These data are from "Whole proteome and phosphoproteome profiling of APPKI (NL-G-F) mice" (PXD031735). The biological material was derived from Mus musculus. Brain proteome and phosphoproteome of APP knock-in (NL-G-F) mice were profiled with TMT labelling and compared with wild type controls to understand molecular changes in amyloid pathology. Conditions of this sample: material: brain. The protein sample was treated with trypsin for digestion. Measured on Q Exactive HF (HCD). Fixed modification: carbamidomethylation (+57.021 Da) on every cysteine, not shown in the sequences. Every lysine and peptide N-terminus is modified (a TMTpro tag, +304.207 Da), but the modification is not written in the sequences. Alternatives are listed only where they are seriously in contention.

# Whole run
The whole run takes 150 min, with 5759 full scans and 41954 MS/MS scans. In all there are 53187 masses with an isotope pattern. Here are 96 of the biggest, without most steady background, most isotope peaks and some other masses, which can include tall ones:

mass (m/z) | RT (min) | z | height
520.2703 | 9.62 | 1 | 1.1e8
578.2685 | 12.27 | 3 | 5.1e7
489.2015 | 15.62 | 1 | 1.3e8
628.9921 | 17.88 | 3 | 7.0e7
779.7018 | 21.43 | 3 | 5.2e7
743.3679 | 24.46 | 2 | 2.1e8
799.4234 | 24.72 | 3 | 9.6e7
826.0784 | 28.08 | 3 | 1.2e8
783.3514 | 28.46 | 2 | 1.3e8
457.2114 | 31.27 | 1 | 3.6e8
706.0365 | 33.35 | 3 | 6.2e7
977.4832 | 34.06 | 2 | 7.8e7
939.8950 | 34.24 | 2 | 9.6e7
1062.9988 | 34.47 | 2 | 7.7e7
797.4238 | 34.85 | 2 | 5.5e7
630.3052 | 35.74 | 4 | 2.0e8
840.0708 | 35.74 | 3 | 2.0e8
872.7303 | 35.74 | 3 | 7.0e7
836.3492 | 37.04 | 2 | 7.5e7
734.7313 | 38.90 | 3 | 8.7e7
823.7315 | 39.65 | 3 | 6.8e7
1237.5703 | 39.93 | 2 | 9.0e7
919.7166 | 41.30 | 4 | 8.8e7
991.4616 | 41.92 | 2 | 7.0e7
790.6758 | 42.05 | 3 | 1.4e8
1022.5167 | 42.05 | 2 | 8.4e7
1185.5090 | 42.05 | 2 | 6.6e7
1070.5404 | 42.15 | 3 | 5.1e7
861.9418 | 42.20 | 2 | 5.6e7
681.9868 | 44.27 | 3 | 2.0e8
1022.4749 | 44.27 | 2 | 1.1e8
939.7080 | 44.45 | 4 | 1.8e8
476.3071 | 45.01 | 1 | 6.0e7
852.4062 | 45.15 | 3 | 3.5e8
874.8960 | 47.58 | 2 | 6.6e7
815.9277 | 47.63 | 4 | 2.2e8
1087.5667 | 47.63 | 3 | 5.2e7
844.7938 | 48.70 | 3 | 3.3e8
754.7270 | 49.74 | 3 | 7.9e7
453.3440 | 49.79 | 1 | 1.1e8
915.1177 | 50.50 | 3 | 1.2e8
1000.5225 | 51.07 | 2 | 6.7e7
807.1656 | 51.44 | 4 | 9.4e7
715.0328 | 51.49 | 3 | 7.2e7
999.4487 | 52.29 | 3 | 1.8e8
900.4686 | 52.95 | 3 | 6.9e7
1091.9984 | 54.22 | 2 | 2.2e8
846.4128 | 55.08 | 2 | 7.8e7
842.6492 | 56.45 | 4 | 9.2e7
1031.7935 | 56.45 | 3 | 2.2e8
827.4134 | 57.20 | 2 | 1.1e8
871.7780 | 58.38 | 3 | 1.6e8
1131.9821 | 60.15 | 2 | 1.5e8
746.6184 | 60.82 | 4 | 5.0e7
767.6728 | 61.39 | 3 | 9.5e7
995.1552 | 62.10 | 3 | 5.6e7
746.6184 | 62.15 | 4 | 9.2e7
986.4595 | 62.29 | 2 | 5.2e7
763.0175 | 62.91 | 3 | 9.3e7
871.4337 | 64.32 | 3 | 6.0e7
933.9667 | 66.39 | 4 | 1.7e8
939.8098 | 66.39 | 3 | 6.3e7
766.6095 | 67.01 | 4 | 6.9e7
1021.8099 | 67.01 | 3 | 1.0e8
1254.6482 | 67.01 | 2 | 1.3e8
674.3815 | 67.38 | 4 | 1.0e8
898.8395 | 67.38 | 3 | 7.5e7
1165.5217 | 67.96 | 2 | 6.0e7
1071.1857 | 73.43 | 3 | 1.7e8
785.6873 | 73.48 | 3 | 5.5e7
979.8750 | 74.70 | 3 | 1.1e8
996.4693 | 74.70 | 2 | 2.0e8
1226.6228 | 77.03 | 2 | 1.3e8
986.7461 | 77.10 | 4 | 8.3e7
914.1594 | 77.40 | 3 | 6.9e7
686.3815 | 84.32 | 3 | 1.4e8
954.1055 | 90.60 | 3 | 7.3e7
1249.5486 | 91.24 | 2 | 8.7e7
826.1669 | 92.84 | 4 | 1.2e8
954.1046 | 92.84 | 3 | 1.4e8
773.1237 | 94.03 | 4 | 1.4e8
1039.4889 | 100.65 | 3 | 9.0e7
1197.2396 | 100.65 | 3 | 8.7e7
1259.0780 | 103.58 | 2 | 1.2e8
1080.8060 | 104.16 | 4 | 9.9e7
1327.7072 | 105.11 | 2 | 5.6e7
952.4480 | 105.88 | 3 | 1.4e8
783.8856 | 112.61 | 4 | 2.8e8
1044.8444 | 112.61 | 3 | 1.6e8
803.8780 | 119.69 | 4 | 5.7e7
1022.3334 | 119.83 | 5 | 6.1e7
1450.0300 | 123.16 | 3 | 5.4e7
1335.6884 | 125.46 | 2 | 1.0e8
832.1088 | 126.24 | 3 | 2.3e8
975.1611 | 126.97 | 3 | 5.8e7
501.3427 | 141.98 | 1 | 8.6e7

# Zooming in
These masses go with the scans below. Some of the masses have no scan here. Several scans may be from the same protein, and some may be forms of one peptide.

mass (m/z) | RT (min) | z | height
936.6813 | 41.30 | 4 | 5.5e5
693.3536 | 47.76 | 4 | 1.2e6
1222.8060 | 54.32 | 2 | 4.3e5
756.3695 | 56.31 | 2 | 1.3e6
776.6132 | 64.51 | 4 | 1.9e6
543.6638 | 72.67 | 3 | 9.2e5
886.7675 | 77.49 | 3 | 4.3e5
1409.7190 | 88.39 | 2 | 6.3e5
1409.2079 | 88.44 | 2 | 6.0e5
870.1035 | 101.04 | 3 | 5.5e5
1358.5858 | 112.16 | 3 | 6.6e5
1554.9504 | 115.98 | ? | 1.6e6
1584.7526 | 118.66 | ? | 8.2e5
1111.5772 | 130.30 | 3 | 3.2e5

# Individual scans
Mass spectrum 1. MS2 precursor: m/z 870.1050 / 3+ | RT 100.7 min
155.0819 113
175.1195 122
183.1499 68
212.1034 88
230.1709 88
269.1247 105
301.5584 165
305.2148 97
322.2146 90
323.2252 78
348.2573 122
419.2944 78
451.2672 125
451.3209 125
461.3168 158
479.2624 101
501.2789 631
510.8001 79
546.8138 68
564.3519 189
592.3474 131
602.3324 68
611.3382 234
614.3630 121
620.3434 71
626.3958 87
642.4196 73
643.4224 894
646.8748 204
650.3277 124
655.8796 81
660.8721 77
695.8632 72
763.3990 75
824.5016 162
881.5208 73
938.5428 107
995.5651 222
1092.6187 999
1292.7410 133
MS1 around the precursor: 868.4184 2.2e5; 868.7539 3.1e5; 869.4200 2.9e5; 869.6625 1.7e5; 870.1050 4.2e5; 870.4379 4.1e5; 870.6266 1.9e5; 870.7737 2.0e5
Identified fragments: 175.1195: y1; 501.2789: y5; 614.3630: y6; 824.5016: y8; 881.5208: y9; 938.5428: y10; 995.5651: y11; 1092.6187: y12; 546.8138: y12(2+); 461.3168: b1; 643.4224: b3-98; 322.2146: b3-98(2+); 155.0819: internal-PG; 212.1034: internal-PGG; 269.1247: internal-PGGG; 479.2624: internal-PGGGPL; 305.2148: tag ion
Assignment: RLS(ph)PPGGSGS(ph)GVPGGGPLLPTAGR
Reliability: uncertain, 45%
Alternative assignments: RLS(ph)PPGGS(ph)GSGVPGGGPLLPTAGR (uncertain, 40%)
These differ only in where the modification sits.

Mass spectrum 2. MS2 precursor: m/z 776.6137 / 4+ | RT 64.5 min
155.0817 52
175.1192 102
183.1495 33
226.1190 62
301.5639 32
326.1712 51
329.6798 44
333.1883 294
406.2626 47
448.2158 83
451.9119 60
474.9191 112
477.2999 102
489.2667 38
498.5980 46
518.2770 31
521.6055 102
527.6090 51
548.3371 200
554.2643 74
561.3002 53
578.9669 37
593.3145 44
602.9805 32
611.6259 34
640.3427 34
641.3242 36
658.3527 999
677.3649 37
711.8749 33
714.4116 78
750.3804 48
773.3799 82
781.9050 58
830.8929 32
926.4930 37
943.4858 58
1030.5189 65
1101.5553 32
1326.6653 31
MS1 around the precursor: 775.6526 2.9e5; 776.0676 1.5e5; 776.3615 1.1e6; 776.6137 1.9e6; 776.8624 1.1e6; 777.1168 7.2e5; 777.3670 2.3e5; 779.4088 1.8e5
Identified fragments: 175.1192: y1; 333.1883: y3; 448.2158: y4; 561.3002: y5; 658.3527: y6; 329.6798: y6(2+); 773.3799: y7; 943.4858: y9; 1030.5189: y10; 1101.5553: y11; 1326.6653: y14; 406.2626: b1; 477.2999: b2; 548.3371: b3; 640.3427: y6-18; 641.3242: y6-17; 714.4116: b5-98; 926.4930: b7-98; 677.3649: b10-98(2+); 155.0817: internal-PG; 226.1190: internal-PGA; 326.1712: internal-LDP
Assignment: TAAPS(ph)PDRRDSAS(ph)PGAASGLDPLDSAR isolated at M+1
Reliability: favoured, 80%
Alternative assignments: TAAPS(ph)PDRRDS(ph)ASPGAASGLDPLDSAR isolated at M+1 (outside chance, 20%)
These differ only in where the modification sits.

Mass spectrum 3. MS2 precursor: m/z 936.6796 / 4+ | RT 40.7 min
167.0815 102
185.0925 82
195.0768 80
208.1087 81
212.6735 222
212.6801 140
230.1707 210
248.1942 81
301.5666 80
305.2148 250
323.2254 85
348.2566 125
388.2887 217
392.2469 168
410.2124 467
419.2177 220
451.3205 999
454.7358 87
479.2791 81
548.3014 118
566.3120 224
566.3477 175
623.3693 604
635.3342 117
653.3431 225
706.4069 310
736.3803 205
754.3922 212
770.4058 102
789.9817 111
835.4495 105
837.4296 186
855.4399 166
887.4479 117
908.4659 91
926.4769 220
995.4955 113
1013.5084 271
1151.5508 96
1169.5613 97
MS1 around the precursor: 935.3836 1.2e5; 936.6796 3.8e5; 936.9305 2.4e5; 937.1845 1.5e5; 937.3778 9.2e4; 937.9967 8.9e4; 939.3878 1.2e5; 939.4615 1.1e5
Identified fragments: 451.3205: y1; 566.3477: y2; 623.3693: y3; 770.4058: y4; 392.2469: b1; 479.2791: b2; 566.3120: b3; 653.3431: b4; 754.3922: b5; 855.4399: b6; 926.4769: b7; 1013.5084: b8; 706.4069: y4-64; 835.4495: y5-64; 548.3014: b3-18; 635.3342: b4-18; 736.3803: b5-18; 837.4296: b6-18; 908.4659: b7-18; 995.4955: b8-18; 1169.5613: b10-98; 167.0815: internal-PS-18; 185.0925: internal-PS; 305.2148: tag ion
Assignment: SSSSTTASSS(ph)PSTVVHSAHSEAADSTEM(ox)GDK isolated at M+1
Reliability: uncertain, 50%
Alternative assignments: SSSSTTASS(ph)SPSTVVHSAHSEAADSTEM(ox)GDK isolated at M+1 (outside chance, 5%); SSSSTTASSSPSTVVHSAHS(ph)EAADSTEM(ox)GDK isolated at M+1 (outside chance, 5%); SSSSTTASSSPSTVVHSAHSEAADS(ph)TEM(ox)GDK isolated at M+1 (outside chance, 5%); another sequence or form (outside chance, 35%)
These differ only in where the modification sits.

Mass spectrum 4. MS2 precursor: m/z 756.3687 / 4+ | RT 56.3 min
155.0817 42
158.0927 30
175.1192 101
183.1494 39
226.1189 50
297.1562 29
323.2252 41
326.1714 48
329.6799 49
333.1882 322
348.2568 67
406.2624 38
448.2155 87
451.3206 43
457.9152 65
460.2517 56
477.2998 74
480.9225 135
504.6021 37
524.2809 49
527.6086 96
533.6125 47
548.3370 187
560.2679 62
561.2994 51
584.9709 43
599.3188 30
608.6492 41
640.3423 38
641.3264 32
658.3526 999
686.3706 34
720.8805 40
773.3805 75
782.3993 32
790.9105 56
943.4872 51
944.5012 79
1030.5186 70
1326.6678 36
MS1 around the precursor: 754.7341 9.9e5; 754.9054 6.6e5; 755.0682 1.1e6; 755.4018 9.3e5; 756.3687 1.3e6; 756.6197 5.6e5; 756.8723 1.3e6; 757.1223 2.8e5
Identified fragments: 175.1192: y1; 333.1882: y3; 448.2155: y4; 561.2994: y5; 658.3526: y6; 329.6799: y6(2+); 773.3805: y7; 943.4872: y9; 1030.5186: y10; 1326.6678: y14; 406.2624: b1; 477.2998: b2; 548.3370: b3; 944.5012: b7; 686.3706: b10(2+); 457.9152: b10(3+); 158.0927: y1-17; 640.3423: y6-18; 641.3264: y6-17; 720.8805: b11-98(2+); 155.0817: internal-PG; 226.1189: internal-PGA; 297.1562: internal-PGAA; 326.1714: internal-LDP
Assignment: TAAPSPDRRDS(ph)ASPGAASGLDPLDSAR
Reliability: favoured, 70%
Alternative assignments: TAAPSPDRRDSAS(ph)PGAASGLDPLDSAR (outside chance, 25%)
These differ only in where the modification sits.

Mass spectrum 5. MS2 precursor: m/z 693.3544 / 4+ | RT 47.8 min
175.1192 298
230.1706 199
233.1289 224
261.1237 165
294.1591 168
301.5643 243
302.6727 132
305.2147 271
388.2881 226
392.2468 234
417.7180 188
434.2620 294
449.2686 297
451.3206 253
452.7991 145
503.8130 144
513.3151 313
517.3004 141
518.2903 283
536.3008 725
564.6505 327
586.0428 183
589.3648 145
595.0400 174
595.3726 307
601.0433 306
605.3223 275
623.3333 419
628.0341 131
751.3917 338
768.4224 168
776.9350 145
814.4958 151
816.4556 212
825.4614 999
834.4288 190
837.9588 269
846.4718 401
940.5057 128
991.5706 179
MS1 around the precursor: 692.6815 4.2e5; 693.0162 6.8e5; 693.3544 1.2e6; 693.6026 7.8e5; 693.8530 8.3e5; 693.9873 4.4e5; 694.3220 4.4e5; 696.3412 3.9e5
Identified fragments: 175.1192: y1; 513.3151: y4; 434.2620: y7(2+); 392.2468: b1; 449.2686: b2; 536.3008: b3; 623.3333: b4; 751.3917: b5; 517.3004: y9-98(2+); 846.4718: y14-98(2+); 518.2903: b3-18; 605.3223: b4-18; 834.4288: b6-18; 233.1289: internal-PY-28; 261.1237: internal-PY; 305.2147: tag ion
Assignment: SGSSQTEPYLERPS(ph)PTRPLQR
Reliability: probable, 95%

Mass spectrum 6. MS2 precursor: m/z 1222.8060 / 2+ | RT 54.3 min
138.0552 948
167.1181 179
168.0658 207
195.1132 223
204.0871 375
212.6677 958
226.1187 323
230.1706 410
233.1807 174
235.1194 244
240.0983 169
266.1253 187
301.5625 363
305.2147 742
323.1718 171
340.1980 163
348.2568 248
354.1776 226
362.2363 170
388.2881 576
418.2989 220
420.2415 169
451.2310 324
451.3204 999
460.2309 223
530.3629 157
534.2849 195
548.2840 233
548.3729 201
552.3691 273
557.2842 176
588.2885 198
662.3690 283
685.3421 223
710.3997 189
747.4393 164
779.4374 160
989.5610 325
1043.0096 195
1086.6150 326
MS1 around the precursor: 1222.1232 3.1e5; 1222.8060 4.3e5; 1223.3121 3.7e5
Identified fragments: none made
Assignment: unknown

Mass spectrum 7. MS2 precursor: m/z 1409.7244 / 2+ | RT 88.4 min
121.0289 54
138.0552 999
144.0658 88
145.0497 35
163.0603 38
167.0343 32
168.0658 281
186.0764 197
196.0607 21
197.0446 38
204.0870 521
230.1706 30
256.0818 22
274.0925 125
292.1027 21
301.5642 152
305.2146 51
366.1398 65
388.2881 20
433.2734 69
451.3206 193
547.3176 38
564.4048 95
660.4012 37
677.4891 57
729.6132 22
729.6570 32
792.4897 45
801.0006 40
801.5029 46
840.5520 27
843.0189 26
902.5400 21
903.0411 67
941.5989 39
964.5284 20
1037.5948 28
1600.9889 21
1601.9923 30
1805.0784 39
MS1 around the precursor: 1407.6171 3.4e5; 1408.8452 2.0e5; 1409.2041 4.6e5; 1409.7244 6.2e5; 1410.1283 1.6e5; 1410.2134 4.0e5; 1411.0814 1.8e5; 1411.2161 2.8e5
Identified fragments: 451.3206: y1; 564.4048: y2; 677.4891: y3; 840.5520: y4; 941.5989: y5; 433.2734: b1; 547.3176: b2; 660.4012: b3; 1037.5948: b6; 138.0552: oxonium HexNAc fragment; 144.0658: oxonium HexNAc fragment; 168.0658: oxonium HexNAc-2H2O; 186.0764: oxonium HexNAc-H2O; 204.0870: oxonium HexNAc; 366.1398: oxonium HexHexNAc; 801.0006: Y0(2+); 902.5400: Y1(2+); 1600.9889: Y0; 305.2146: tag ion; 801.5029: Y0(2+)+i; 1601.9923: Y0+i
Assignment: QNITYLLK plus an N-glycan near 1216 Da; its composition is open, taking the precursor as the M+1 isotope peak
Reliability: probable, 90%

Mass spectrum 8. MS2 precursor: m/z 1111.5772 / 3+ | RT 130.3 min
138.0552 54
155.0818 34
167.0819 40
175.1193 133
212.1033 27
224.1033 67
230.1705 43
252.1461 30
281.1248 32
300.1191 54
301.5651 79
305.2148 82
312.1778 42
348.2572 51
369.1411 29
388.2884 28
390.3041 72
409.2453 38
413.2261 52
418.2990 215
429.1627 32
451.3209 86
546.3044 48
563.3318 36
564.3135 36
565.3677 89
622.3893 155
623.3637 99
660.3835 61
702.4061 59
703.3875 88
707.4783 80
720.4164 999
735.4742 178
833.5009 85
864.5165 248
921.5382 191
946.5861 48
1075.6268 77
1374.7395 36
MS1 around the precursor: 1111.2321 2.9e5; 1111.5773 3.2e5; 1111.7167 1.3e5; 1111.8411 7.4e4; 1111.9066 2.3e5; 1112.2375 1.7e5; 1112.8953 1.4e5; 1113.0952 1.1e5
Identified fragments: 175.1193: y1; 312.1778: y2; 413.2261: y3; 623.3637: y5; 720.4164: y6; 833.5009: y7; 946.5861: y8; 1374.7395: y12; 418.2990: b1; 565.3677: b2; 622.3893: b3; 735.4742: b4; 864.5165: b5; 921.5382: b6; 702.4061: y6-18; 703.3875: y6-17; 390.3041: a1; 707.4783: a4; 155.0818: internal-GP; 212.1033: internal-GPG; 300.1191: internal-PSD; 409.2453: internal-PPLT; 429.1627: internal-PSDE; 546.3044: internal-PPLTH; 305.2148: tag ion
Assignment: LFGLEGPGSASSVGGGLS(ph)PSDELLPPLTHR isolated at M+1
Reliability: uncertain, 55%
Alternative assignments: LFGLEGPGS(ph)ASSVGGGLSPSDELLPPLTHR isolated at M+1 (outside chance, 15%); LFGLEGPGSASS(ph)VGGGLSPSDELLPPLTHR isolated at M+1 (outside chance, 15%); LFGLEGPGSAS(ph)SVGGGLSPSDELLPPLTHR isolated at M+1 (outside chance, 10%)
These differ only in where the modification sits.

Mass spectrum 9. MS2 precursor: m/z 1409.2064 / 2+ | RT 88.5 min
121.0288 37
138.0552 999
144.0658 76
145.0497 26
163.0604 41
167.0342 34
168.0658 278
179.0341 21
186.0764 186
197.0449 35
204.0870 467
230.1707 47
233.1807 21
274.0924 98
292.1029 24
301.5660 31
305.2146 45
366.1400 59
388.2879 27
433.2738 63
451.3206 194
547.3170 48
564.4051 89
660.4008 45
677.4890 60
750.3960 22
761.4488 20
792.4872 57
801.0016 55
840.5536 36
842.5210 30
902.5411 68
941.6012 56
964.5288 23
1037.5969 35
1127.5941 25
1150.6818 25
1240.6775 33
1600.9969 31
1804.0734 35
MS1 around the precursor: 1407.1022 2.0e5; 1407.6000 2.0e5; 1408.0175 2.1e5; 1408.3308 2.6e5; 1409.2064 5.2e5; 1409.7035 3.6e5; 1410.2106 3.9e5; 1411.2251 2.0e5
Identified fragments: 451.3206: y1; 564.4051: y2; 677.4890: y3; 840.5536: y4; 941.6012: y5; 433.2738: b1; 547.3170: b2; 660.4008: b3; 761.4488: b4; 1037.5969: b6; 1150.6818: b7; 138.0552: oxonium HexNAc fragment; 144.0658: oxonium HexNAc fragment; 168.0658: oxonium HexNAc-2H2O; 186.0764: oxonium HexNAc-H2O; 204.0870: oxonium HexNAc; 366.1400: oxonium HexHexNAc; 801.0016: Y0(2+); 902.5411: Y1(2+); 1600.9969: Y0; 1804.0734: Y1; 305.2146: tag ion
Assignment: QNITYLLK carrying about 1216 Da of N-glycan of unsettled composition
Reliability: probable, 90%

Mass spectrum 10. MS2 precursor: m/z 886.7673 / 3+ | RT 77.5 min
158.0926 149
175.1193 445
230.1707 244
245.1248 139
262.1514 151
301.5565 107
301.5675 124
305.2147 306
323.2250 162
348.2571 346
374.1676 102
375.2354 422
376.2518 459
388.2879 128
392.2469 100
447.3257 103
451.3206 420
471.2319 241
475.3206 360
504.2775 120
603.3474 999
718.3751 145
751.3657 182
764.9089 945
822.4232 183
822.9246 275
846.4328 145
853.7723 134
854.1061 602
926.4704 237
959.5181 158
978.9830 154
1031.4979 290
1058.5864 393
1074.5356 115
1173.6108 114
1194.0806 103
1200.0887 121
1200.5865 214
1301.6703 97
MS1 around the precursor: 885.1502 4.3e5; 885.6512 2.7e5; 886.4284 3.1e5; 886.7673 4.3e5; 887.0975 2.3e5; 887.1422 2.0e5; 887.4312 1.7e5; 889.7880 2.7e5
Identified fragments: 175.1193: y1; 262.1514: y2; 375.2354: y3; 504.2775: y4; 603.3474: y5; 718.3751: y6; 846.4328: y7; 959.5181: y8; 1058.5864: y9; 1173.6108: y10; 1301.6703: y11; 764.9089: y13(2+); 822.4232: y14(2+); 376.2518: b1; 475.3206: b2; 158.0926: y1-17; 245.1248: y2-17; 1031.4979: b7-98; 751.3657: b11-98(2+); 978.9830: b15-98(2+); 348.2571: a1; 447.3257: a2; 853.7723: prec-98(3+); 471.2319: internal-DARQ; 305.2147: tag ion; 822.9246: y14(2+)+i; 854.1061: prec-98(3+)+i
Assignment: AVQS(ph)EDDARQDVIQDVEISR isolated at M+1
Reliability: secure, 99%

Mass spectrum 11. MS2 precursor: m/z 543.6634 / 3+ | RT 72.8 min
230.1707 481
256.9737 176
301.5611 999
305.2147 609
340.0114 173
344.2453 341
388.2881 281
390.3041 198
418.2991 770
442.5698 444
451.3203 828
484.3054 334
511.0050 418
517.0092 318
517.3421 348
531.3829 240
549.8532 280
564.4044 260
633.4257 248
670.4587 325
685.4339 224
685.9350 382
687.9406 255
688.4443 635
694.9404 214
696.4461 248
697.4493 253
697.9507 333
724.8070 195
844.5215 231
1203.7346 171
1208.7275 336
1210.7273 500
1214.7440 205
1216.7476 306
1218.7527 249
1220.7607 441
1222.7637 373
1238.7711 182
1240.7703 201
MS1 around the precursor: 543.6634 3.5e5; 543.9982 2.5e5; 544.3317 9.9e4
Identified fragments: 451.3203: y1; 564.4044: y2; 418.2991: b1; 531.3829: b2; 344.2453: b3(2+); 633.4257: y3-98; 844.5215: y5-98; 670.4587: b3-17; 484.3054: b6-98(2+); 390.3041: a1; 511.0050: prec-98(3+); 305.2147: tag ion
Assignment: LLRPNS(ph)LK
Reliability: secure, 99%

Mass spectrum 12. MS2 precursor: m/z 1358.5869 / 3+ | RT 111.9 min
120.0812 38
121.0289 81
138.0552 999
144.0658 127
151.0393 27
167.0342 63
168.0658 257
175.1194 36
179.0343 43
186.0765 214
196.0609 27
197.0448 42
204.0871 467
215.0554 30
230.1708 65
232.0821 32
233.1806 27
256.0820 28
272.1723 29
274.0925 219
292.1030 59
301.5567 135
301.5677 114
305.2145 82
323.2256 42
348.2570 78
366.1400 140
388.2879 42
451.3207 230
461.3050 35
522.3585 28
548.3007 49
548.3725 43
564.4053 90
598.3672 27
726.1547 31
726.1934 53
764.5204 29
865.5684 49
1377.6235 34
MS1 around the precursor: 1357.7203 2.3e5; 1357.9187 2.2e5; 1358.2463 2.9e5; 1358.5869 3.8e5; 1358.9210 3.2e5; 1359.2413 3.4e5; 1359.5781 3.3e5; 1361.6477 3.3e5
Identified fragments: none made
Assignment: unknown

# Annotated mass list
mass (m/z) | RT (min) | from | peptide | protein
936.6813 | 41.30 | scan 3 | SSSSTTASSS(ph)PSTVVHSAHSEAADSTEM(ox)GDK isolated at M+1 (uncertain) | Madd, if the peptide is right
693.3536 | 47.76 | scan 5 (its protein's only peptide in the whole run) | SGSSQTEPYLERPS(ph)PTRPLQR | Dennd4b (rests on one peptide)
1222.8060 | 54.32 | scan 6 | unlabelled | -
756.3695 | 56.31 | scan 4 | TAAPSPDRRDS(ph)ASPGAASGLDPLDSAR (site uncertain) | Hcn2
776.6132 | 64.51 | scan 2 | TAAPS(ph)PDRRDSAS(ph)PGAASGLDPLDSAR isolated at M+1 (site uncertain) | Hcn2
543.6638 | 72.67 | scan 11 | LLRPNS(ph)LK | Madd
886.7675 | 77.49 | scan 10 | AVQS(ph)EDDARQDVIQDVEISR isolated at M+1 | Madd
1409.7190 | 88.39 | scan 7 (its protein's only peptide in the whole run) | QNITYLLK carrying about 1216 Da of N-glycan of unsettled composition, taking the precursor as the M+1 isotope peak | Omg (rests on one peptide)
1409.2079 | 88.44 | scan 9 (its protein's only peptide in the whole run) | QNITYLLK carrying about 1216 Da of N-glycan of unsettled composition | Omg (rests on one peptide)
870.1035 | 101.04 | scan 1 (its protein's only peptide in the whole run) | RLS(ph)PPGGSGS(ph)GVPGGGPLLPTAGR (site uncertain) | Nlgn2 (rests on one peptide)
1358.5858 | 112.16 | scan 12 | unlabelled | -
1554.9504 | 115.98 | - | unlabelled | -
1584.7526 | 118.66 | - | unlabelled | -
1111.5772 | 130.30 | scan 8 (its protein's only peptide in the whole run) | LFGLEGPGSASSVGGGLS(ph)PSDELLPPLTHR isolated at M+1 (site uncertain) | Tmem151b (rests on one peptide)

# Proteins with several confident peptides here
- Scans 10 and 11: 2 peptides of MAP kinase-activating death domain protein (Madd, Q80U28). These scans cover residues 807-814 and 985-1004 of its 1577 residues. Scan 3 may belong here too.